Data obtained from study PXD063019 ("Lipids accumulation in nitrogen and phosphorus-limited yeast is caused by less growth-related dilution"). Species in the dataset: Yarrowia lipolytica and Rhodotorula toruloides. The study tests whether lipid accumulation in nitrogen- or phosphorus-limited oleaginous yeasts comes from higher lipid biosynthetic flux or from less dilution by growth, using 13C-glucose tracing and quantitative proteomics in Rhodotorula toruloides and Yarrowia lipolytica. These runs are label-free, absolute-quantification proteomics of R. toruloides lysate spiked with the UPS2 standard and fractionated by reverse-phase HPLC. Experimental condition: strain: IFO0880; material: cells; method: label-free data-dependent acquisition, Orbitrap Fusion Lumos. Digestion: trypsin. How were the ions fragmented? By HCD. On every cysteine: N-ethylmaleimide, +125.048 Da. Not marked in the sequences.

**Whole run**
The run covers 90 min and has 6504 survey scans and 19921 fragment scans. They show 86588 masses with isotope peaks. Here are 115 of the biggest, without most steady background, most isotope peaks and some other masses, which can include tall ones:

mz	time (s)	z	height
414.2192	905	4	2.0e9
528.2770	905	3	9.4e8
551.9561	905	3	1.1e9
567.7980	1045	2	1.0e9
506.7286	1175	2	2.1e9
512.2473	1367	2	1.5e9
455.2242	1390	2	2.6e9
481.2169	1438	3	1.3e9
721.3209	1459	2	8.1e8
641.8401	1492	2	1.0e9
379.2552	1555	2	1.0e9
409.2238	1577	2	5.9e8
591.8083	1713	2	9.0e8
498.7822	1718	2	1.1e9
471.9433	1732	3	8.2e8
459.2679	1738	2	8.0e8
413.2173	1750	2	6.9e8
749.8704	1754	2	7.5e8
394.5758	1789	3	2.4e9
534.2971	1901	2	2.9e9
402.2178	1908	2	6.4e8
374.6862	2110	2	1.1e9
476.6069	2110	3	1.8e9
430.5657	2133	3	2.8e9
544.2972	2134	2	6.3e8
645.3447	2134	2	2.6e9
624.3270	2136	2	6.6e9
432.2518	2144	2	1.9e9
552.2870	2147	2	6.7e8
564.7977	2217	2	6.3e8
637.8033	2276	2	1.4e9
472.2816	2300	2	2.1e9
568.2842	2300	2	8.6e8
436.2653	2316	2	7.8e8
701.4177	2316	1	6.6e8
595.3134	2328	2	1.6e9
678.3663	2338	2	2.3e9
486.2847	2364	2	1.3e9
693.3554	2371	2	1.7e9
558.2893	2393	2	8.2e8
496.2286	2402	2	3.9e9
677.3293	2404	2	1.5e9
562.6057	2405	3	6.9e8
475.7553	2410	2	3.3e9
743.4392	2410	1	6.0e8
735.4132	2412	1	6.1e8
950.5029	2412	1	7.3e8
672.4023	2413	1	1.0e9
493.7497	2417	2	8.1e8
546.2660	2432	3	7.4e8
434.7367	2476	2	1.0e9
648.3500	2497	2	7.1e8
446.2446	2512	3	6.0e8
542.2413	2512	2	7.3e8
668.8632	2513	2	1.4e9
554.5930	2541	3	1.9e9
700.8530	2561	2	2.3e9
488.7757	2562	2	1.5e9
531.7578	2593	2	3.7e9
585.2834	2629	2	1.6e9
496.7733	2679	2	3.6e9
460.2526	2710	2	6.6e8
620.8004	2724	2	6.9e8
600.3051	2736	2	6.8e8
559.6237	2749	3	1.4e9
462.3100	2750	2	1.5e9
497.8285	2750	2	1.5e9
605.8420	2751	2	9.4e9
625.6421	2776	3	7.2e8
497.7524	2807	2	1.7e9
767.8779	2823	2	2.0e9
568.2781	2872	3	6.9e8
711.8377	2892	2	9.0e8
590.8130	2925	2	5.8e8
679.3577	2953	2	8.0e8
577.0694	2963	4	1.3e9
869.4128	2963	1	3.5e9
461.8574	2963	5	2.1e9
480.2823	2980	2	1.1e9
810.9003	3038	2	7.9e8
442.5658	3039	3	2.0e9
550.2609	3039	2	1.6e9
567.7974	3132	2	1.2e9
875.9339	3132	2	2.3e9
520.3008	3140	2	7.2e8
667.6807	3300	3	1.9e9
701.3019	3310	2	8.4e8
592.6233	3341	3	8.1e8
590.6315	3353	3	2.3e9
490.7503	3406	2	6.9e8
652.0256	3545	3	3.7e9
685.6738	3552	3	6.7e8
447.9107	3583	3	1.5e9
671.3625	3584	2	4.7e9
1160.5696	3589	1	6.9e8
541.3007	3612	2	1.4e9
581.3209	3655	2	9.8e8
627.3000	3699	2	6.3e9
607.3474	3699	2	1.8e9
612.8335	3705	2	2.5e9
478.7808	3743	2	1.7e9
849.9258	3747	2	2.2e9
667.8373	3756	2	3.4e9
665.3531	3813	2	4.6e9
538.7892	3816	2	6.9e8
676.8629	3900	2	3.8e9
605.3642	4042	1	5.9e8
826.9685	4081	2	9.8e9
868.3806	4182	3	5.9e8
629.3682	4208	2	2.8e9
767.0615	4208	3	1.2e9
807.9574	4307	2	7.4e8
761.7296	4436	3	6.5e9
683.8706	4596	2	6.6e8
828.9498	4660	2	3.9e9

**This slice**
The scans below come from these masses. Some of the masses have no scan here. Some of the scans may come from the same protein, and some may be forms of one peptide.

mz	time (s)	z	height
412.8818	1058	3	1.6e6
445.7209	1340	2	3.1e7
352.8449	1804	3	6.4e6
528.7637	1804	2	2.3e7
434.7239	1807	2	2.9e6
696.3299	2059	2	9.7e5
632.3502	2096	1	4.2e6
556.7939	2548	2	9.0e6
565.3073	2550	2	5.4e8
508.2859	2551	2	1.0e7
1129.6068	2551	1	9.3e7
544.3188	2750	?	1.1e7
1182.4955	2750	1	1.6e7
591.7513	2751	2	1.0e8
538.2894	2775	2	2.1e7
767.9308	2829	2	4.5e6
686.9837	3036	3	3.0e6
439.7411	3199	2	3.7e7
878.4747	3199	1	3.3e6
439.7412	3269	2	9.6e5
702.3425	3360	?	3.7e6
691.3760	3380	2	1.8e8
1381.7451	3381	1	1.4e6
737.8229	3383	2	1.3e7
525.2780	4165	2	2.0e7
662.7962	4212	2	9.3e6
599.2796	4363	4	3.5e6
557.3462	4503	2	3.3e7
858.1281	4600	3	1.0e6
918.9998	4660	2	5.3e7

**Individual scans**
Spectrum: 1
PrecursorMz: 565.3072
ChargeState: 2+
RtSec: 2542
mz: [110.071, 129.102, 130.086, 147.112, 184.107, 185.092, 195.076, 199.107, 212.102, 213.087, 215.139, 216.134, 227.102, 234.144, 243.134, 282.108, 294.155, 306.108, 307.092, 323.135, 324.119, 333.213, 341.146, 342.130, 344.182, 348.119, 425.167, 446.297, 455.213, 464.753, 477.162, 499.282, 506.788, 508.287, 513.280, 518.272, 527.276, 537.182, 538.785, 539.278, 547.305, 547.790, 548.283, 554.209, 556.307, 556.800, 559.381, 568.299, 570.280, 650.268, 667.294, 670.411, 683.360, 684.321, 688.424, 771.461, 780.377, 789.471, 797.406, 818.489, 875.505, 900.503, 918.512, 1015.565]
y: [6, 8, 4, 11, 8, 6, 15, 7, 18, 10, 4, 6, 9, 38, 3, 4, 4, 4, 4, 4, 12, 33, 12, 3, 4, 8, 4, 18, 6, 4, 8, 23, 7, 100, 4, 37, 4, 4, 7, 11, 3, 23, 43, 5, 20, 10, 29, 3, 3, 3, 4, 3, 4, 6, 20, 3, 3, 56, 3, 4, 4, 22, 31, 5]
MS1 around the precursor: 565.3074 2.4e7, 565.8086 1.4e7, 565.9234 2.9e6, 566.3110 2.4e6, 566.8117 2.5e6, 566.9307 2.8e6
Peptide candidates:
#1 NPETELIVSK	99%
Protein: RHTO0S18e00474g1_1 (RHTO0S_18e00474g, A0A061BEP9)
Fragment ions:
129.102	y1-18
130.086	y1-17
147.112	y1
184.107	a2
195.076	b2-17
199.107	PE-28 internal
212.102	b2
215.139	EL-28 internal
216.134	y2-18
227.102	PE internal
234.144	y2
243.134	EL internal
323.135	b3-18
324.119	b3-17
333.213	y3
341.146	b3
344.182	TEL internal
425.167	b4-17
446.297	y4
499.282	y9-18(2+)
508.287	y9(2+)
554.209	b5-17
556.307	p-18(2+)
556.800	p-17(2+)
559.381	y5
570.280	PETEL internal
667.294	b6-17
670.411	y6-18
683.360	PETELI internal
684.321	b6
688.424	y6
771.461	y7-18
780.377	b7-17
789.471	y7
797.406	b7
900.503	y8-18
918.512	y8
1015.565	y9

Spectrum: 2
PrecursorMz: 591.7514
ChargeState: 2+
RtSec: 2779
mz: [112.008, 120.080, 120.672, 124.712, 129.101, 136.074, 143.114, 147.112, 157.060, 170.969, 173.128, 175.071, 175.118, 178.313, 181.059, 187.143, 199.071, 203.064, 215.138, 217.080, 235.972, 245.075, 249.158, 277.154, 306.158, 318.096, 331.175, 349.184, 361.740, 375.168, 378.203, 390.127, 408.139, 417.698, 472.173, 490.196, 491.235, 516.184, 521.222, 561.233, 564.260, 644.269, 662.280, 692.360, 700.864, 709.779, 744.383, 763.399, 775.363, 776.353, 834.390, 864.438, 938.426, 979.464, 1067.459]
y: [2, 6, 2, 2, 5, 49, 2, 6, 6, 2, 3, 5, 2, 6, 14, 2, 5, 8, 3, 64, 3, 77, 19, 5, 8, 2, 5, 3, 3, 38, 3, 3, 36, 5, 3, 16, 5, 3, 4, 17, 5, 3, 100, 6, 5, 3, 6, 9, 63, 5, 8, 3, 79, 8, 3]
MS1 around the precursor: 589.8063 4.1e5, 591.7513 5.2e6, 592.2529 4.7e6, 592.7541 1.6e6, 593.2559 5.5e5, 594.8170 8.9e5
Peptide candidates:
#1 DEYITADCK	99%
Protein: RHTO0S18e00474g1_1 (RHTO0S_18e00474g, A0A061BEP9)
Fragment ions:
129.101	y1-18
136.074	immonium Y
147.112	y1
187.143	IT-28 internal
215.138	IT internal
217.080	a2
245.075	b2
249.158	YI-28 internal
277.154	YI internal
375.168	y2
378.203	YIT internal
390.127	b3-18
408.139	b3
490.196	y3
521.222	b4
561.233	y4
644.269	y5-18
662.280	y5
775.363	y6
938.426	y7
1067.459	y8

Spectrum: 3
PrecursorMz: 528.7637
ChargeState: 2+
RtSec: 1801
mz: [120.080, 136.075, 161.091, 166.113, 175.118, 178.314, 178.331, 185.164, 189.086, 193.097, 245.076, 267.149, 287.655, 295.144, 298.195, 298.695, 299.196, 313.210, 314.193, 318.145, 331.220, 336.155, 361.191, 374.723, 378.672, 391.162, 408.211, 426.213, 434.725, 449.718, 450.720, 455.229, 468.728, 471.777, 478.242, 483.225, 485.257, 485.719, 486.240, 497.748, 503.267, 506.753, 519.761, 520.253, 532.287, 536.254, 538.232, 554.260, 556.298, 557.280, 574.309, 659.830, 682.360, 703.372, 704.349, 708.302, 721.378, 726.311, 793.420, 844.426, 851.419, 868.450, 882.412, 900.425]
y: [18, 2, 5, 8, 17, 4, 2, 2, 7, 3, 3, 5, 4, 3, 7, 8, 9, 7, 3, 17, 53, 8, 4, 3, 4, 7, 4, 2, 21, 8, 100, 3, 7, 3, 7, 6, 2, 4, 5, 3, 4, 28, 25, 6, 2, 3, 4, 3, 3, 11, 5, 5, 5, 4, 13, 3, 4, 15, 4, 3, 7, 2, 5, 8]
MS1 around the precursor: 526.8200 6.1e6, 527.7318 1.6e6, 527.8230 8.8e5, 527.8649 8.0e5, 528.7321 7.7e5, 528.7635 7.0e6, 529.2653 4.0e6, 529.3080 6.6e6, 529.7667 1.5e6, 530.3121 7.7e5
Peptide candidates:
#1 TSFFAGDRR	99%
Protein: Sec7 guanine nucleotide exchange factor (AAT19DRAFT_10321, A0A2T0A0G0)
Fragment ions:
120.080	immonium F
161.091	a2
175.118	y1
189.086	b2
267.149	FF-28 internal
287.655	y5(2+)
295.144	FF internal
313.210	y2-18
314.193	y2-17
318.145	b3-18
331.220	y2
336.155	b3
361.191	y6(2+)
391.162	FAGD internal
426.213	y7-17(2+)
434.725	y7(2+)
455.229	a4
478.242	y8(2+)
483.225	b4
485.257	y4-18
486.240	y4-17
503.267	y4
519.761	p-18(2+)
520.253	p-17(2+)
536.254	b5-18
554.260	b5
556.298	y5-18
557.280	y5-17
574.309	y5
703.372	y6-18
704.349	y6-17
708.302	b7-18
721.378	y6
726.311	b7
851.419	y7-17
868.450	y7
882.412	b8

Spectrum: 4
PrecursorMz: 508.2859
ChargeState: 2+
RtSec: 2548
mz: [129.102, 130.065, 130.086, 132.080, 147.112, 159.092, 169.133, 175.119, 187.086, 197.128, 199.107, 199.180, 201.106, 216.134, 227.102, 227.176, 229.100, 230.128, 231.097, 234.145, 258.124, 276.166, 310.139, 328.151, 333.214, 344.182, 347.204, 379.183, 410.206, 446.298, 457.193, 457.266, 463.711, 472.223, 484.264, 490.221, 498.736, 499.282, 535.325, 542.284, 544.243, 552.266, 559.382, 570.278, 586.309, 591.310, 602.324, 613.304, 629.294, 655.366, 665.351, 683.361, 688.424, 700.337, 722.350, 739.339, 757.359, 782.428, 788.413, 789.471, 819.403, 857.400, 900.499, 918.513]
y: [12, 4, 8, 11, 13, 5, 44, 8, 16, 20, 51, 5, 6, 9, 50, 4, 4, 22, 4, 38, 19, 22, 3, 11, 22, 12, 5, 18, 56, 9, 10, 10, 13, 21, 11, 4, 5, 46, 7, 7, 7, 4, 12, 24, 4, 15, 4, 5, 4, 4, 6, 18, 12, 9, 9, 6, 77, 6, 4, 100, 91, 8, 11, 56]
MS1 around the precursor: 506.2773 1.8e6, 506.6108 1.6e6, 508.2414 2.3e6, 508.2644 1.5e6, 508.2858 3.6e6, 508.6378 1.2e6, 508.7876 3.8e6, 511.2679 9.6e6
Relative to scan 1, this peptide measures about 114.04 Da lighter. The two peak together, so the shorter may have broken off the longer in the ion source. Recurring here: scan 1's y1, y2, y3, y4, y5, y6, y7 and y8. Moved by the same mass: scan 1's b3 to 227.102 (b2 here), b6 to 570.278 (b5 here), b7 to 683.361 (b6 here).
Peptide candidates:
#1 PETELIVSK	99%
Protein: RHTO0S18e00474g1_1 (RHTO0S_18e00474g, A0A061BEP9)
Fragment ions:
129.102	y1-18
130.086	y1-17
147.112	y1
199.107	a2
199.180	LI-28 internal
216.134	y2-18
227.102	b2
227.176	LI internal
231.097	ET internal
234.145	y2
310.139	b3-18
328.151	b3
333.214	y3
344.182	TEL internal
446.298	y4
457.193	b4
457.266	TELI internal
499.282	p-18(2+)
542.284	a5
552.266	b5-18
559.382	y5
570.278	b5
655.366	a6
665.351	b6-18
683.361	b6
688.424	y6
782.428	b7
789.471	y7
900.499	y8-18
918.513	y8

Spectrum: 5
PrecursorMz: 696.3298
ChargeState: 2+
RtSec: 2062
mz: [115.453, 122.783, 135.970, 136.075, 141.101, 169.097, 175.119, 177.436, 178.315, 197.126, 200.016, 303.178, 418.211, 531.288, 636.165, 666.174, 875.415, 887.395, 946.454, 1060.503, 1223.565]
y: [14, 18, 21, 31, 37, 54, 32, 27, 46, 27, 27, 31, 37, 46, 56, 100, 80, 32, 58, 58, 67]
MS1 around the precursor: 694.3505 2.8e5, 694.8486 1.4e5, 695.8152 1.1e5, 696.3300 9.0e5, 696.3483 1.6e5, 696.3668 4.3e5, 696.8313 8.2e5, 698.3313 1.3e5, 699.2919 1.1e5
Peptide candidates:
#1 PAYNASAADLDGAR	99%
Protein: UTP--glucose-1-phosphate uridylyltransferase (Rt10032_c07g3019, A0A511KF79)
Fragment ions:
136.075	immonium Y
141.101	a2
169.097	b2
175.119	y1
303.178	y3
531.288	y5
875.415	y9
946.454	y10
1060.503	y11
1223.565	y12

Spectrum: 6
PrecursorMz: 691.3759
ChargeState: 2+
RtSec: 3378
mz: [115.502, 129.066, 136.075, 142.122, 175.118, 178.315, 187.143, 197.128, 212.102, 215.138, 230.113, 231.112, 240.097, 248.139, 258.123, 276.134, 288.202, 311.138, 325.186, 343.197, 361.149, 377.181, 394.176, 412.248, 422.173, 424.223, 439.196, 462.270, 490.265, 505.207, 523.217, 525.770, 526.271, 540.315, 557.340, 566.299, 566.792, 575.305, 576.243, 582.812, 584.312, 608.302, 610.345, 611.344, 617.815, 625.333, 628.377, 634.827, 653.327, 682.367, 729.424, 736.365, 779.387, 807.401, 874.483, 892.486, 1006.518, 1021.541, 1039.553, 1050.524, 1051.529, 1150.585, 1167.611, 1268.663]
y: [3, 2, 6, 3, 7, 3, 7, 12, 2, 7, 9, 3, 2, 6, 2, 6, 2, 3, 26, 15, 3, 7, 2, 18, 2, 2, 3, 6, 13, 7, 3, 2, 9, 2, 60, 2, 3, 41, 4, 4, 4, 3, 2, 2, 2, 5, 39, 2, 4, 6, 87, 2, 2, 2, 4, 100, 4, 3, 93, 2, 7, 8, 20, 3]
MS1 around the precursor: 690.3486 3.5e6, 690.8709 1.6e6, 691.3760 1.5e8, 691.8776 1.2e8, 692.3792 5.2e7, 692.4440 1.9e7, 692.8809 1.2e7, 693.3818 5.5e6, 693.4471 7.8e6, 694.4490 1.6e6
Peptide candidates:
#1 LTQFYTAPTAIR	99%
Protein: Acetyl-coenzyme A synthetase (AAT19DRAFT_14597, A0A2T0A8A9)
Fragment ions:
136.075	immonium Y
175.118	y1
187.143	a2
197.128	b2-18
212.102	TQ-18 internal
215.138	b2
230.113	TQ internal
248.139	QF-28 internal
276.134	QF internal
288.202	y2
311.138	FY internal
325.186	b3-18
343.197	b3
377.181	TQF internal
439.196	QFY internal
462.270	a4
490.265	b4
540.315	y5-17
557.340	y5
575.305	y10-18(2+)
584.312	y10(2+)
611.344	y6-17
625.333	a5
628.377	y6
653.327	b5
682.367	p-18(2+)
729.424	y7
736.365	b6-18
807.401	b7-18
874.483	y8-18
892.486	y8
1021.541	y9-18
1039.553	y9
1150.585	y10-17
1167.611	y10
1268.663	y11

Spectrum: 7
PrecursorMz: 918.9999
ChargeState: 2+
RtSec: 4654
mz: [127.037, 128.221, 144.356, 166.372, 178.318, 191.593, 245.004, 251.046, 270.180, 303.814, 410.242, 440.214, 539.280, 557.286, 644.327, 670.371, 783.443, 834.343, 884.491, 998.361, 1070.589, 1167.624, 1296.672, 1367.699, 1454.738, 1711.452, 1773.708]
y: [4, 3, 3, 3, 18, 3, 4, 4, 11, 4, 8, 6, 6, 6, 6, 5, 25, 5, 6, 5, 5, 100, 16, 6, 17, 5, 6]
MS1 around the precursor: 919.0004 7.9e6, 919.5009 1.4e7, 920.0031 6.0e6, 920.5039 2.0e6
Peptide candidates:
#1 GLVLSAEPWTPQNGLVR	99%
Protein: FGENESH: predicted gene_8.50 protein (FGENESH: predicted gene_8.50, A0A0K3CF58)
Fragment ions:
270.180	b3
670.371	b7
783.443	y7
884.491	y8
1167.624	y10
1296.672	y11
1367.699	y12
1454.738	y13

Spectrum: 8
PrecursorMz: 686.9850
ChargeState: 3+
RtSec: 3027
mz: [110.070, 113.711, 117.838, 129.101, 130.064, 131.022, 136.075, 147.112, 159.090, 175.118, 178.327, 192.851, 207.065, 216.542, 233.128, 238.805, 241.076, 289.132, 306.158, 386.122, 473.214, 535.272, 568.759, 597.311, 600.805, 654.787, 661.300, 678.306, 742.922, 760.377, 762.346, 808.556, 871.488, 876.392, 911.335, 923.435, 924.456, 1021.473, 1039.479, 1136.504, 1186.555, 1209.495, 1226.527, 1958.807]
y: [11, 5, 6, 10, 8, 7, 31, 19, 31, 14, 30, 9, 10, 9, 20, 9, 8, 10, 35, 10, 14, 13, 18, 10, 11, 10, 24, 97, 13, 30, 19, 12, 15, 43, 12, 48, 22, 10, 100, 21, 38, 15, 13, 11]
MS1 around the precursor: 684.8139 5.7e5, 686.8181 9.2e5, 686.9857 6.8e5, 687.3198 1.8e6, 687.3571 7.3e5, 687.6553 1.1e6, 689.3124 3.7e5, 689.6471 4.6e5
Peptide candidates:
#1 GLAHFAYYPYNTGYEHR	99%
Protein: Protein kinase C-terminal domain-containing protein (AAT19DRAFT_10980, A0A2S9ZYL5)
Fragment ions:
110.070	immonium H
136.075	immonium Y
175.118	y1
568.759	y9(2+)
597.311	b6
661.300	y5
760.377	b7
762.346	y6
876.392	y7
923.435	b8
1136.504	y9

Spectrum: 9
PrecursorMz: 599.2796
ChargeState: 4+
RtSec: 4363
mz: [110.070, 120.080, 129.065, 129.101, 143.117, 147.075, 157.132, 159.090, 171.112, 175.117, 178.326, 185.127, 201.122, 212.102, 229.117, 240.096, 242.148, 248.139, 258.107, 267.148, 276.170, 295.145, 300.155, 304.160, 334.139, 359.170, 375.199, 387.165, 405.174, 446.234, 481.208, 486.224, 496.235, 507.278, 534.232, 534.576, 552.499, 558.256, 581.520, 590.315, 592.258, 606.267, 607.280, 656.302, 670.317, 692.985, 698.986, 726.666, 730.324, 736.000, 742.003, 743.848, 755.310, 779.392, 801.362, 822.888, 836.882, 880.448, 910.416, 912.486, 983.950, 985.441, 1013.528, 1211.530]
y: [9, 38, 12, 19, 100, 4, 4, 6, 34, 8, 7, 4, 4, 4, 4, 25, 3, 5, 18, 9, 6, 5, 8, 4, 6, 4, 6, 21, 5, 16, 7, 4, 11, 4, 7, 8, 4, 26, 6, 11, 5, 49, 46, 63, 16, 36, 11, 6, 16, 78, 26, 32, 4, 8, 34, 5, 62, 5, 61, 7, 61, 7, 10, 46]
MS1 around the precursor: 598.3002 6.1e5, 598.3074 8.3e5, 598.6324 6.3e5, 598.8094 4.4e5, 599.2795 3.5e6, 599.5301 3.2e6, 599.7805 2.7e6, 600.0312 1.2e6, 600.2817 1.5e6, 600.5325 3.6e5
Peptide candidates: not identified

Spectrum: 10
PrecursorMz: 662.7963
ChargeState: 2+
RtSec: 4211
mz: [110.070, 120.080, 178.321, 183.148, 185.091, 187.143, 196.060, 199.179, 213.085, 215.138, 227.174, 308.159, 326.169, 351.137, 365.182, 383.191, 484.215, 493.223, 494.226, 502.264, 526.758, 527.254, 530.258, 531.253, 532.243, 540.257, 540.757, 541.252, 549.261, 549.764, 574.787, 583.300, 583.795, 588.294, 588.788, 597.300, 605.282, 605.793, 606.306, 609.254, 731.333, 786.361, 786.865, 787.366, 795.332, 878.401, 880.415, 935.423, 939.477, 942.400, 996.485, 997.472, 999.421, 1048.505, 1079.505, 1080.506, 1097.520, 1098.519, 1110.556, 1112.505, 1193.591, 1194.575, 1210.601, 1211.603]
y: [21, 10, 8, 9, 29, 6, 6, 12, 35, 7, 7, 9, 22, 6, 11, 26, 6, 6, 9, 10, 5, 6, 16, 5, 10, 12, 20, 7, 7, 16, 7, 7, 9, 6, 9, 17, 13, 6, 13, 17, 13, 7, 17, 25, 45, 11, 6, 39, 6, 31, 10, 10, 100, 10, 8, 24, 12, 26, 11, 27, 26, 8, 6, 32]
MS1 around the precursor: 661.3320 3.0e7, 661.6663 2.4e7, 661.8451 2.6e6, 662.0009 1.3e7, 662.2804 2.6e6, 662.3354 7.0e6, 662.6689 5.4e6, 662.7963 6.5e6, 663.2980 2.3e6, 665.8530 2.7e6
Peptide candidates:
#1 DPLGFWDEM(ox)AK	99%
Protein: Acetyl-coenzyme A synthetase (AAT19DRAFT_14597, A0A2T0A8A9)
Fragment ions:
120.080	immonium F
185.091	a2
213.085	b2
308.159	b3-18
326.169	b3
365.182	y3
383.191	b4
494.226	y4
502.264	a5
530.258	b5
605.282	y10(2+)
609.254	y5
731.333	y6-64
795.332	y6
878.401	y7-64
935.423	y8-64
942.400	y7
999.421	y8
1048.505	y9-64
1112.505	y9

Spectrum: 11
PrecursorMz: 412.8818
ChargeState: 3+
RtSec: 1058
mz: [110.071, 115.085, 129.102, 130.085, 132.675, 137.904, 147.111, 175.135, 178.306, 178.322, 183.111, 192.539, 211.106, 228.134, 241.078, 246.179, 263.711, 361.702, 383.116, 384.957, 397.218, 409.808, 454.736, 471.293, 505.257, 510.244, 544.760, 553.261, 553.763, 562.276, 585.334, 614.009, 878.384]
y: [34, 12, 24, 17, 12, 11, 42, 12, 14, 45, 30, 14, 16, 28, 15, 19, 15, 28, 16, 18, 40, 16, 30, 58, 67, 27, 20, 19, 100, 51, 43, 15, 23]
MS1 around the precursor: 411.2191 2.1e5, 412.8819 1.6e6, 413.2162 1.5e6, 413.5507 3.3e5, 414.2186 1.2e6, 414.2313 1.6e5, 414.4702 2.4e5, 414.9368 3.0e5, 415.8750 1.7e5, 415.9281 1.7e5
Peptide candidates:
#1 LNTDAHNPQVK	99%
Protein: Sec7 guanine nucleotide exchange factor (AAT19DRAFT_10321, A0A2T0A0G0)
Fragment ions:
110.071	immonium H
129.102	y1-18
130.085	y1-17
147.111	y1
211.106	b2-17
228.134	b2
246.179	y2
361.702	y6(2+)
397.218	y7(2+)
454.736	y8(2+)
471.293	y4
505.257	y9(2+)
553.763	y10-17(2+)
562.276	y10(2+)
585.334	y5

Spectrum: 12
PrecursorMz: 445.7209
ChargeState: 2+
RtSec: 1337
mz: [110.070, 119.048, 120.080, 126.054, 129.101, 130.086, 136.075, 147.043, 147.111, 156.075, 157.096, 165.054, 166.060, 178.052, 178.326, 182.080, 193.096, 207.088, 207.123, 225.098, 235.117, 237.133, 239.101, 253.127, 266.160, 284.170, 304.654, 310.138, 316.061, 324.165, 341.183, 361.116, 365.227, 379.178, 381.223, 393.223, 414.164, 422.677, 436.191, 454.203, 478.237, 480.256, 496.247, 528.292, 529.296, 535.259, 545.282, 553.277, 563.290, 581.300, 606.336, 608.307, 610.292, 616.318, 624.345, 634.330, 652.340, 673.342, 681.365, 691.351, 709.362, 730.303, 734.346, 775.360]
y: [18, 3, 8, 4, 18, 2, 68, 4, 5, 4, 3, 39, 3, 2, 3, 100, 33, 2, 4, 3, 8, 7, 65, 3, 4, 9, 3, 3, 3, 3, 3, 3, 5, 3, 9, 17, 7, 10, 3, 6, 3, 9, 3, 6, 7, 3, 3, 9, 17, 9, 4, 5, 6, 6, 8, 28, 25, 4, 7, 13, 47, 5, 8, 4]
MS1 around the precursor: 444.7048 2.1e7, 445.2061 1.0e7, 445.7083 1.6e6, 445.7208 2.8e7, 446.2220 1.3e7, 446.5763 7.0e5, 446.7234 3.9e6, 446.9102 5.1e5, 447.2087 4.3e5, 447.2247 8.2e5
Peptide candidates:
#1 GVVHSTAGY	99%
Protein: Acetyl-coenzyme A synthetase (AAT19DRAFT_14597, A0A2T0A8A9)
Fragment ions:
110.070	immonium H
129.101	a2
136.075	immonium Y
157.096	b2
182.080	y1
207.088	HS-18 internal
225.098	HS internal
237.133	VH internal
239.101	y2
310.138	y3
324.165	VHS internal
365.227	a4
393.223	b4
480.256	b5
563.290	b6-18
581.300	b6
624.345	a7
634.330	b7-18
652.340	b7
681.365	a8
691.351	b8-18
709.362	b8
734.346	y7

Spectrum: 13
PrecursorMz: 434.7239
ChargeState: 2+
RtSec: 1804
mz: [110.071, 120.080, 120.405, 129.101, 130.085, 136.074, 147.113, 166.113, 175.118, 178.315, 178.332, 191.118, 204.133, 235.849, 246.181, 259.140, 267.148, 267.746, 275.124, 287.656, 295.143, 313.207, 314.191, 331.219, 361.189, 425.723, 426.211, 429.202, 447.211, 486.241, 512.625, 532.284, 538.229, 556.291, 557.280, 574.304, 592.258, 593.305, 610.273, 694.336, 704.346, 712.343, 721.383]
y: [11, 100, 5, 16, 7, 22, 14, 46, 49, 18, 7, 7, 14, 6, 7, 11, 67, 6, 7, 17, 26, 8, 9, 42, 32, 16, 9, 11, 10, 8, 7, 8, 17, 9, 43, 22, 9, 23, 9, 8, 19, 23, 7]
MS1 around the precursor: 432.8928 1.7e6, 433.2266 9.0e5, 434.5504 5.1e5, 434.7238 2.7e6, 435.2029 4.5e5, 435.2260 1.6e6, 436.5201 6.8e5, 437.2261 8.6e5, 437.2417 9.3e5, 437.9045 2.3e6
Relative to scan 3, this peptide measures about 188.08 Da lighter. Recurring here: that scan's y1, y2, y5, y5(2+) and y6(2+). Shifted by that mass: scan 3's b4 to 295.143 (b2 here), b7 to 538.229 (b5 here), b8 to 694.336 (b6 here).
Peptide candidates:
#1 FFAGDRR	90%
Protein: Sec7 guanine nucleotide exchange factor (AAT19DRAFT_10321, A0A2T0A0G0)
Fragment ions:
120.080	immonium F
175.118	y1
267.148	a2
287.656	y5(2+)
295.143	b2
313.207	y2-18
314.191	y2-17
331.219	y2
361.189	y6(2+)
425.723	p-18(2+)
426.211	p-17(2+)
486.241	y4-17
538.229	b5
556.291	y5-18
557.280	y5-17
574.304	y5
694.336	b6
704.346	y6-17

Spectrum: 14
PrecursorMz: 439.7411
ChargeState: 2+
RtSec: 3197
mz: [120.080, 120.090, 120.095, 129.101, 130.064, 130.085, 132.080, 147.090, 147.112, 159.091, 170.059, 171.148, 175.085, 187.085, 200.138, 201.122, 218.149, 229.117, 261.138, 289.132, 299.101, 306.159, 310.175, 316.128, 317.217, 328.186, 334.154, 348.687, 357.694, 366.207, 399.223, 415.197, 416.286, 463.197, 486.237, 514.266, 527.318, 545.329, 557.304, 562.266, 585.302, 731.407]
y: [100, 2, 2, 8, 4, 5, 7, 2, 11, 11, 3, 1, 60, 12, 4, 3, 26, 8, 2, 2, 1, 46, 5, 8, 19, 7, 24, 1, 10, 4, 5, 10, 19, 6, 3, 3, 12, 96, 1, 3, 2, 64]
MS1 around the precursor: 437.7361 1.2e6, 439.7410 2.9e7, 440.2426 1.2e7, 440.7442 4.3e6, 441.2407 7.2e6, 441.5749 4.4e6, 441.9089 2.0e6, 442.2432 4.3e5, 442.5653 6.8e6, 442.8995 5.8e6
Peptide candidates:
#1 FWEVVAK	99%
Protein: Acetyl-coenzyme A synthetase (AAT19DRAFT_14597, A0A2T0A8A9)
Fragment ions:
120.080	immonium F
129.101	y1-18
130.085	y1-17
147.112	y1
159.091	immonium W
200.138	y2-18
201.122	y2-17
218.149	y2
229.117	EV internal
306.159	a2
310.175	EVV-18 internal
316.128	WE internal
317.217	y3
328.186	EVV internal
334.154	b2
357.694	y6-17(2+)
366.207	y6(2+)
399.223	EVVA internal
415.197	WEV internal
416.286	y4
463.197	b3
514.266	WEVV internal
527.318	y5-18
545.329	y5
562.266	b4
731.407	y6

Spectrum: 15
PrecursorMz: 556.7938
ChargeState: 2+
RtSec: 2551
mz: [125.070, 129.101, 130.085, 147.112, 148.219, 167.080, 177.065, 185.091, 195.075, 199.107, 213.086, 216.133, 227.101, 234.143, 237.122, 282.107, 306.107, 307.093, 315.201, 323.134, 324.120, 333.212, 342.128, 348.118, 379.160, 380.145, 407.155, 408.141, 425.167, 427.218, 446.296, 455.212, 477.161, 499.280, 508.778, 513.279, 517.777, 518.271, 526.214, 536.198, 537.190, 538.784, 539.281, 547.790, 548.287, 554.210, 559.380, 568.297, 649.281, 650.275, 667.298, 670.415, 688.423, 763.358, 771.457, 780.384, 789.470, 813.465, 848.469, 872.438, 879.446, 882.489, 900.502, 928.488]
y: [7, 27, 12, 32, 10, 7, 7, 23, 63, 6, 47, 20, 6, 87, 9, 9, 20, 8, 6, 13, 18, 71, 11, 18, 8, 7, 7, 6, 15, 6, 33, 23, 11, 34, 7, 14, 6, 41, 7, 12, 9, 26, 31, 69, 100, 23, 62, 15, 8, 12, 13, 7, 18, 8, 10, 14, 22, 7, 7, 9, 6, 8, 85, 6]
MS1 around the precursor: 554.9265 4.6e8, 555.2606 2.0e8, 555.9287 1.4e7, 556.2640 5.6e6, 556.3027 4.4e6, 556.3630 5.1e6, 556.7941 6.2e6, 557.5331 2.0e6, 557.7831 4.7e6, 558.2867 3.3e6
Compared with scan 1, this peptide measures about 17.03 Da lighter. The peaks in common include that scan's y1, y2, y3, y4, y5, y6 and y7. Moved by the same mass: that scan's b2 to 195.075, b3 to 324.120, b6 to 667.298, b7 to 780.384.
Peptide candidates:
#1 N(-nh3)PETELIVSK	75%
#2 none of these	25%
Protein: RHTO0S18e00474g1_1 (RHTO0S_18e00474g, A0A061BEP9), if the peptide is right
Fragment ions:
129.101	y1-18
130.085	y1-17
147.112	y1
167.080	a2
177.065	b2-18
195.075	b2
199.107	PE-28 internal
216.133	y2-18
227.101	PE internal
234.143	y2
306.107	b3-18
307.093	b3-17
315.201	y3-18
324.120	b3
333.212	y3
407.155	b4-18
408.141	b4-17
425.167	b4
446.296	y4
499.280	y9-18(2+)
526.214	a5
536.198	b5-18
537.190	b5-17
547.790	p-18(2+)
548.287	p-17(2+)
554.210	b5
559.380	y5
649.281	b6-18
650.275	b6-17
667.298	b6
670.415	y6-18
688.423	y6
763.358	b7-17
771.457	y7-18
780.384	b7
789.470	y7
879.446	b8
900.502	y8-18

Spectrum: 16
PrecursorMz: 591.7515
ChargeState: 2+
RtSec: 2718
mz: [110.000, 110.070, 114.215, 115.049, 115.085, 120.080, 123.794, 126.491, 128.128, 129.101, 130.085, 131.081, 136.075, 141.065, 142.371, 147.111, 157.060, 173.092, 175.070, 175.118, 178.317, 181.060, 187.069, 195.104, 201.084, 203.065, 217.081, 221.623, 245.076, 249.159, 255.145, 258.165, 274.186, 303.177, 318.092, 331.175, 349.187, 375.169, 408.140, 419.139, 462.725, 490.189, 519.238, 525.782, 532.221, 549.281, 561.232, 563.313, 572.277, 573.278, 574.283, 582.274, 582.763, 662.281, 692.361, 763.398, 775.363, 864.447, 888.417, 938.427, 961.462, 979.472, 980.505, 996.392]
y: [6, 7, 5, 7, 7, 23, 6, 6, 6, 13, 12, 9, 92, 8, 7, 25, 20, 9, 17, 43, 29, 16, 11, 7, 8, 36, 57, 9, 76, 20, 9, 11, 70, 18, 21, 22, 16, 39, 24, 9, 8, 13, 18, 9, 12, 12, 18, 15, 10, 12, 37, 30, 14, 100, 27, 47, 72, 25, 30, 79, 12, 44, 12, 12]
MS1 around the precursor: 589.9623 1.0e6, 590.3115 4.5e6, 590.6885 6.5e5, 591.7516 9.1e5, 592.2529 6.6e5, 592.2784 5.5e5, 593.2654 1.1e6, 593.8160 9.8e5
Same precursor as scan 2. The peaks in common include scan 2's b2, b3, y1, y2, y4, y5, y6 and y7.
Peptide candidates:
#1 DEYITADCK	99%
Protein: RHTO0S18e00474g1_1 (RHTO0S_18e00474g, A0A061BEP9)
Fragment ions:
129.101	y1-18
130.085	y1-17
136.075	immonium Y
147.111	y1
173.092	TA internal
187.069	AD internal
217.081	a2
245.076	b2
375.169	y2
408.140	b3
561.232	y4
662.281	y5
775.363	y6
938.427	y7

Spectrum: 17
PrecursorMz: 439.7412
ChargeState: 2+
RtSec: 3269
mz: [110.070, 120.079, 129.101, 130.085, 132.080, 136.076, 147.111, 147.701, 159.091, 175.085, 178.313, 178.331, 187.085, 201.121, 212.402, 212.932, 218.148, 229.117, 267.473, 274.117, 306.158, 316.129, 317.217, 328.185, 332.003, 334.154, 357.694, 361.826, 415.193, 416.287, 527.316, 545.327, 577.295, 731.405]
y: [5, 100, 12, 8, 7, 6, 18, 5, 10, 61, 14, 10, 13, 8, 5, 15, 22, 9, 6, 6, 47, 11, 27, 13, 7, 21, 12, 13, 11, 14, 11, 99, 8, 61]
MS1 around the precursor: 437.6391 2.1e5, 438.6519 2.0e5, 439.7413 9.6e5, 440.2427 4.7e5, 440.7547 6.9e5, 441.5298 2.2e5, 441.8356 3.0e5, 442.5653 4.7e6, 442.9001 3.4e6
Same precursor as scan 14. Recurring here: scan 14's b2, y1, y2, y3, y4, y5 and y6.
Peptide candidates:
#1 FWEVVAK	99%
Protein: Acetyl-coenzyme A synthetase (AAT19DRAFT_14597, A0A2T0A8A9)
Fragment ions:
120.079	immonium F
129.101	y1-18
130.085	y1-17
147.111	y1
159.091	immonium W
201.121	y2-17
218.148	y2
229.117	EV internal
306.158	a2
316.129	WE internal
317.217	y3
328.185	EVV internal
334.154	b2
357.694	y6-17(2+)
415.193	WEV internal
416.287	y4
527.316	y5-18
545.327	y5
731.405	y6

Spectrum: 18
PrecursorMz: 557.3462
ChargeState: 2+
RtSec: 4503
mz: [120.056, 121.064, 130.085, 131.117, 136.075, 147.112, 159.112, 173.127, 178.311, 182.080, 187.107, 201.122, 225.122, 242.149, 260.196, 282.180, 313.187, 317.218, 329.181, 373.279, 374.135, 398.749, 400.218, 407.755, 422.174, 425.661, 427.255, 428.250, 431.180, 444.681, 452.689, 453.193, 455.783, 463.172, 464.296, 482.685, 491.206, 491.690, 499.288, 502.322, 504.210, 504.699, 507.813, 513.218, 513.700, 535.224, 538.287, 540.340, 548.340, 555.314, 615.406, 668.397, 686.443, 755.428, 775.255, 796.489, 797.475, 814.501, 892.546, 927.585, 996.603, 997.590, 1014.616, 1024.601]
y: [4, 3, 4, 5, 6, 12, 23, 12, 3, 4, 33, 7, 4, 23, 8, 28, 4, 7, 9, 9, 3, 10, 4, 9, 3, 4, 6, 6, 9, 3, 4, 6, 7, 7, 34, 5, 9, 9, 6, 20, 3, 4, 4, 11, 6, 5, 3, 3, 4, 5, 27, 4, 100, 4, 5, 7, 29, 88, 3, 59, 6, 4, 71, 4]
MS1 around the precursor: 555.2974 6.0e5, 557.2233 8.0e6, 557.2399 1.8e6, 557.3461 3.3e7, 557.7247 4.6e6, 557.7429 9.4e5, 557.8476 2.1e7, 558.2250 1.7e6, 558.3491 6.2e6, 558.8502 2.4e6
Peptide candidates:
#1 VSLQAIELLK	99%
Protein: Sec7 guanine nucleotide exchange factor (AAT19DRAFT_10321, A0A2T0A0G0)
Fragment ions:
130.085	y1-17
147.112	y1
159.112	a2
173.127	SL-28 internal
187.107	b2
201.122	SL internal
242.149	LQ internal
260.196	y2
282.180	b3-18
313.187	LQA internal
329.181	SLQ internal
373.279	y3
398.749	y7-18(2+)
400.218	SLQA internal
407.755	y7(2+)
427.255	AIEL internal
428.250	b4
455.783	y8-17(2+)
464.296	y8(2+)
499.288	b5
502.322	y4
507.813	y9(2+)
548.340	p-18(2+)
615.406	y5
686.443	y6
796.489	y7-18
797.475	y7-17
814.501	y7
927.585	y8
996.603	y9-18
997.590	y9-17
1014.616	y9

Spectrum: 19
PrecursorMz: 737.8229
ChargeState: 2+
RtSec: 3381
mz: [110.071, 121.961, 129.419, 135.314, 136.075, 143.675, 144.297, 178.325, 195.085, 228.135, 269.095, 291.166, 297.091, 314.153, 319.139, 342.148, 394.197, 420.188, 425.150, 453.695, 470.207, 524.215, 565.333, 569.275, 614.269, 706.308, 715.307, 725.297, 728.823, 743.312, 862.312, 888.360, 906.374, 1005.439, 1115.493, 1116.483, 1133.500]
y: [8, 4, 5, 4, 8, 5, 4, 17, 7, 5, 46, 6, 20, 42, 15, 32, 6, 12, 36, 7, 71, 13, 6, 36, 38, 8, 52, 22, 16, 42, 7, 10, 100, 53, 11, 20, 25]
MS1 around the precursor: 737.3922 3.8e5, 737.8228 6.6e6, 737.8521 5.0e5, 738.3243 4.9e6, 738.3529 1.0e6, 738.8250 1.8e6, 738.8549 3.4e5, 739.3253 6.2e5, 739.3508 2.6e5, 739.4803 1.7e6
Peptide candidates:
#1 CIQVYEGHTHY	99%
Protein: Coatomer subunit beta' (FGENESH: predicted gene_1.424, A0A0K3C6U5)
Fragment ions:
110.071	immonium H
136.075	immonium Y
228.135	QV internal
314.153	a2
319.139	y2
342.148	b2
420.188	y3
453.695	y7(2+)
470.207	b3
569.275	b4
614.269	y5
715.307	b5-17
725.297	y6-18
728.823	p-18(2+)
743.312	y6
888.360	y7-18
906.374	y7
1005.439	y8
1115.493	y9-18
1116.483	y9-17
1133.500	y9

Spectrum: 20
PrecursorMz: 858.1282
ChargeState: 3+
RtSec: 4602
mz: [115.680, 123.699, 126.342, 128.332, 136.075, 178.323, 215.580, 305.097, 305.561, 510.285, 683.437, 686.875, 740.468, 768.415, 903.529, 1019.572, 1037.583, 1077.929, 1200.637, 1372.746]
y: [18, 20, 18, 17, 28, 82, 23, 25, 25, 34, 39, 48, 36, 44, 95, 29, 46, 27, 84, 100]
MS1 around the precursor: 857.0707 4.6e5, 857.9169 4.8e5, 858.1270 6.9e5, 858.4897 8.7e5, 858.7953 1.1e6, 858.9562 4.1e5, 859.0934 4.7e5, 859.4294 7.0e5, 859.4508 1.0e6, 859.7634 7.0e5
Peptide candidates:
#1 ERPNLVQVTYPTDGVYGGPLLGVK	60%
#2 none of these	40%
Protein: Coatomer subunit beta' (FGENESH: predicted gene_1.424, A0A0K3C6U5), if the peptide is right
Fragment ions:
136.075	immonium Y
510.285	b9-18(2+)
683.437	y7
686.875	y14(2+)
740.468	y8
768.415	y15(2+)
903.529	y9
1019.572	b9-18
1037.583	b9
1200.637	b10
1372.746	y14

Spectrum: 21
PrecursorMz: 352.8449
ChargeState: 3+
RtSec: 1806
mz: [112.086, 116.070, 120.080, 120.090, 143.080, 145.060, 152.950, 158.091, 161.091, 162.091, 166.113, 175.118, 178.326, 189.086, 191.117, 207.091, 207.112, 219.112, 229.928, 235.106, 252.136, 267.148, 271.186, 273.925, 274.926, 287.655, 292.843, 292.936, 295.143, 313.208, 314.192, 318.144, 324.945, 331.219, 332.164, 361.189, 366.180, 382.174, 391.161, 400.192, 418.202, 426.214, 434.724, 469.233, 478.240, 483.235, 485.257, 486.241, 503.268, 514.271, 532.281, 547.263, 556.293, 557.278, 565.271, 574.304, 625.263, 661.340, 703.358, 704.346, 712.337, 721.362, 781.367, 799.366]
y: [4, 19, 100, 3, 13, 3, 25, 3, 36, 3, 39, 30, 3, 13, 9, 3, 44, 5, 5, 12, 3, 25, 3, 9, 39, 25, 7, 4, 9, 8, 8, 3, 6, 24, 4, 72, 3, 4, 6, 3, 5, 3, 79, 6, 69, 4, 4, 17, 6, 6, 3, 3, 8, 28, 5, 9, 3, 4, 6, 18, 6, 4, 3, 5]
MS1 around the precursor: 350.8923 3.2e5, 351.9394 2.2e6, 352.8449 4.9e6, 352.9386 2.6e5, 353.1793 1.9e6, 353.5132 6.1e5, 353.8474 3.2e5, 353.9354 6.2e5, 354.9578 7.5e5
The same neutral mass as scan 3, in a different charge state and at about the same time. Shared peaks include that scan's y1, y2, y4, y5, y5(2+), y6(2+), y7(2+) and y8(2+).
Peptide candidates:
#1 TSFFAGDRR	99%
Protein: Sec7 guanine nucleotide exchange factor (AAT19DRAFT_10321, A0A2T0A0G0)
Fragment ions:
112.086	immonium R-17
120.080	immonium F
158.091	y1-17
161.091	a2
166.113	y2(2+)
175.118	y1
189.086	b2
191.117	FA-28 internal
207.112	SF-28 internal
219.112	FA internal
235.106	SF internal
252.136	y4(2+)
267.148	FF-28 internal
287.655	y5(2+)
295.143	FF internal
313.208	y2-18
314.192	y2-17
318.144	b3-18
331.219	y2
361.189	y6(2+)
366.180	FFA internal
382.174	SFF internal
391.161	FAGD internal
400.192	AGDR internal
426.214	y7-17(2+)
434.724	y7(2+)
469.233	y8-18(2+)
478.240	y8(2+)
485.257	y4-18
486.241	y4-17
503.268	y4
556.293	y5-18
557.278	y5-17
574.304	y5
703.358	y6-18
704.346	y6-17

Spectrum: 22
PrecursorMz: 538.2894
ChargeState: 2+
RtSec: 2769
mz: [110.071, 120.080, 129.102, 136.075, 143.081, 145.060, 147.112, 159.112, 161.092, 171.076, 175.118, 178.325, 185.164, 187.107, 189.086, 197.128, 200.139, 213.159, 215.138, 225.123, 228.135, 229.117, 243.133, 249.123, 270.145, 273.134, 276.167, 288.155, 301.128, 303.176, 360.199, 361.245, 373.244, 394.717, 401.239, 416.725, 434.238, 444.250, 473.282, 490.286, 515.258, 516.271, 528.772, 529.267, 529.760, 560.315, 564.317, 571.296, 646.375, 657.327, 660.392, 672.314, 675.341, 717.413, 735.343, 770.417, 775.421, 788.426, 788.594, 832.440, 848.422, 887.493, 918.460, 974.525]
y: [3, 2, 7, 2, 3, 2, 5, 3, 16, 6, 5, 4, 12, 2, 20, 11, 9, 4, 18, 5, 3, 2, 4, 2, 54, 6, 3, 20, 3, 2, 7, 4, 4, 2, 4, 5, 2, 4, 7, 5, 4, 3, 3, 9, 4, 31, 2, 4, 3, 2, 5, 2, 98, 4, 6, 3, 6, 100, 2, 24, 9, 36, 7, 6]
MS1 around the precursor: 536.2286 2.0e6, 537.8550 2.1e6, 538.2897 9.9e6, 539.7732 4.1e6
Peptide candidates:
#1 TSVIDSLNAR	99%
Protein: FGENESH: predicted gene_8.50 protein (FGENESH: predicted gene_8.50, A0A0K3CF58)
Fragment ions:
159.112	SV-28 internal
161.092	a2
171.076	b2-18
175.118	y1
185.164	VI-28 internal
187.107	SV internal
189.086	b2
200.139	LN-28 internal
213.159	VI internal
228.135	LN internal
229.117	ID internal
270.145	b3-18
288.155	b3
360.199	y3
373.244	a4
394.717	y7(2+)
401.239	b4
444.250	y8(2+)
473.282	y4
516.271	b5
560.315	y5
657.327	y6-18
675.341	y6
770.417	y7-18
788.426	y7
887.493	y8
974.525	y9

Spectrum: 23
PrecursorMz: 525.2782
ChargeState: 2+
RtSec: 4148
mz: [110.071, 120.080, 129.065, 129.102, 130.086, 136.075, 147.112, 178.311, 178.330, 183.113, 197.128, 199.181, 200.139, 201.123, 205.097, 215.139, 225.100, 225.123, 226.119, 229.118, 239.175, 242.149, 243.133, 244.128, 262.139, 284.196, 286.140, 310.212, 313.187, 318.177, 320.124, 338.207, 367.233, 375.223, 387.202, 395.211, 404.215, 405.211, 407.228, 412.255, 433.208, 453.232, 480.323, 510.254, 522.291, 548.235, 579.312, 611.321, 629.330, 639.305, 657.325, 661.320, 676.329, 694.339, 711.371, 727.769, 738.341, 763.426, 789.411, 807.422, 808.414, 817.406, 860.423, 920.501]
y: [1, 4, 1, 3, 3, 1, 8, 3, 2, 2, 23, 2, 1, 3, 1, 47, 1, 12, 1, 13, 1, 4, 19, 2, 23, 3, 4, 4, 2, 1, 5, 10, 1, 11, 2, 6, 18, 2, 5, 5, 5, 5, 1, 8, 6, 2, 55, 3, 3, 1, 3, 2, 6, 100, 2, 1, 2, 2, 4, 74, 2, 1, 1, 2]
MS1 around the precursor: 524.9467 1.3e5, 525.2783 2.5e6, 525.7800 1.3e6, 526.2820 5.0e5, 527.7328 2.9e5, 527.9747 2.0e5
Peptide candidates:
#1 ELLDGFIDK	99%
Protein: RHTO0S18e00474g1_1 (RHTO0S_18e00474g, A0A061BEP9)
Fragment ions:
120.080	immonium F
129.102	y1-18
130.086	y1-17
147.112	y1
201.123	LD-28 internal
205.097	GF internal
215.139	a2
225.123	b2-18
229.118	LD internal
243.133	b2
244.128	y2-18
262.139	y2
286.140	LDG internal
320.124	DGF internal
338.207	b3-18
375.223	y3
395.211	y7-18(2+)
404.215	y7(2+)
433.208	LDGF internal
453.232	b4-18
510.254	b5-18
522.291	y4
579.312	y5
657.325	b6-18
676.329	y6-18
694.339	y6
789.411	y7-18
807.422	y7
920.501	y8

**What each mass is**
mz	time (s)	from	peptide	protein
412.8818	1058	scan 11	LNTDAHNPQVK	Sec7 guanine nucleotide exchange factor (A0A2T0A0G0)
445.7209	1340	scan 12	GVVHSTAGY	Acetyl-coenzyme A synthetase (A0A2T0A8A9)
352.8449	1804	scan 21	TSFFAGDRR	Sec7 guanine nucleotide exchange factor (A0A2T0A0G0)
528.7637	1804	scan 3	TSFFAGDRR	Sec7 guanine nucleotide exchange factor (A0A2T0A0G0)
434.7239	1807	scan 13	FFAGDRR	Sec7 guanine nucleotide exchange factor (A0A2T0A0G0)
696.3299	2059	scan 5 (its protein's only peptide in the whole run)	PAYNASAADLDGAR	UTP--glucose-1-phosphate uridylyltransferase (A0A511KF79) (rests on one peptide)
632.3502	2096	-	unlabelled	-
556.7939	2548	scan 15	N(-nh3)PETELIVSK (uncertain)	RHTO0S18e00474g1_1 (A0A061BEP9), if the peptide is right
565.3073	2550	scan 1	NPETELIVSK	RHTO0S18e00474g1_1 (A0A061BEP9)
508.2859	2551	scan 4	PETELIVSK	RHTO0S18e00474g1_1 (A0A061BEP9)
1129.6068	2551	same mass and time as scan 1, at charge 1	NPETELIVSK	RHTO0S18e00474g1_1 (A0A061BEP9)
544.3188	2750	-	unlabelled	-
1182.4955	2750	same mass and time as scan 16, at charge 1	DEYITADCK	RHTO0S18e00474g1_1 (A0A061BEP9)
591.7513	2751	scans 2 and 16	DEYITADCK	RHTO0S18e00474g1_1 (A0A061BEP9)
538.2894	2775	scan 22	TSVIDSLNAR	FGENESH: predicted gene_8.50 protein (A0A0K3CF58)
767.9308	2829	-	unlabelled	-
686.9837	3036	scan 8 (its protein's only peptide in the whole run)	GLAHFAYYPYNTGYEHR	Protein kinase C-terminal domain-containing protein (A0A2S9ZYL5) (rests on one peptide)
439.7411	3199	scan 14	FWEVVAK	Acetyl-coenzyme A synthetase (A0A2T0A8A9)
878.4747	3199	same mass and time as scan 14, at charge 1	FWEVVAK	Acetyl-coenzyme A synthetase (A0A2T0A8A9)
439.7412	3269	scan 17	FWEVVAK	Acetyl-coenzyme A synthetase (A0A2T0A8A9)
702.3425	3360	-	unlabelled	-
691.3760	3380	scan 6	LTQFYTAPTAIR	Acetyl-coenzyme A synthetase (A0A2T0A8A9)
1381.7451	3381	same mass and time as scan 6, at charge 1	LTQFYTAPTAIR	Acetyl-coenzyme A synthetase (A0A2T0A8A9)
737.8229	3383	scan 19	CIQVYEGHTHY	Coatomer subunit beta' (A0A0K3C6U5)
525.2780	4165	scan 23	ELLDGFIDK	RHTO0S18e00474g1_1 (A0A061BEP9)
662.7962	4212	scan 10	DPLGFWDEM(ox)AK	Acetyl-coenzyme A synthetase (A0A2T0A8A9)
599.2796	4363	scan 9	unlabelled	-
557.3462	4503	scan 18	VSLQAIELLK	Sec7 guanine nucleotide exchange factor (A0A2T0A0G0)
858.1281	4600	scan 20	ERPNLVQVTYPTDGVYGGPLLGVK (uncertain)	Coatomer subunit beta' (A0A0K3C6U5), if the peptide is right
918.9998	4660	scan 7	GLVLSAEPWTPQNGLVR	FGENESH: predicted gene_8.50 protein (A0A0K3CF58)

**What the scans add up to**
- Scans 1, 2, 4, 16 and 23: 4 peptides of RHTO0S18e00474g1_1 (RHTO0S_18e00474g, A0A061BEP9). These scans cover residues 88-96 and 105-123 of its 403 residues. Scan 15 may belong here too.
- Scans 3, 11, 13, 18 and 21: 4 peptides of Sec7 guanine nucleotide exchange factor (AAT19DRAFT_10321, A0A2T0A0G0). These scans cover residues 952-960, 1120-1130 and 1621-1630 of its 2092 residues.
- Scans 6, 10, 12, 14 and 17: 4 peptides of Acetyl-coenzyme A synthetase (AAT19DRAFT_14597, A0A2T0A8A9). These scans cover residues 43-53, 279-287, 348-354 and 357-368 of its 660 residues.
- Scans 7 and 22: 2 peptides of FGENESH: predicted gene_8.50 protein (FGENESH: predicted gene_8.50, A0A0K3CF58). These scans cover residues 1066-1075 and 1089-1105 of its 1583 residues.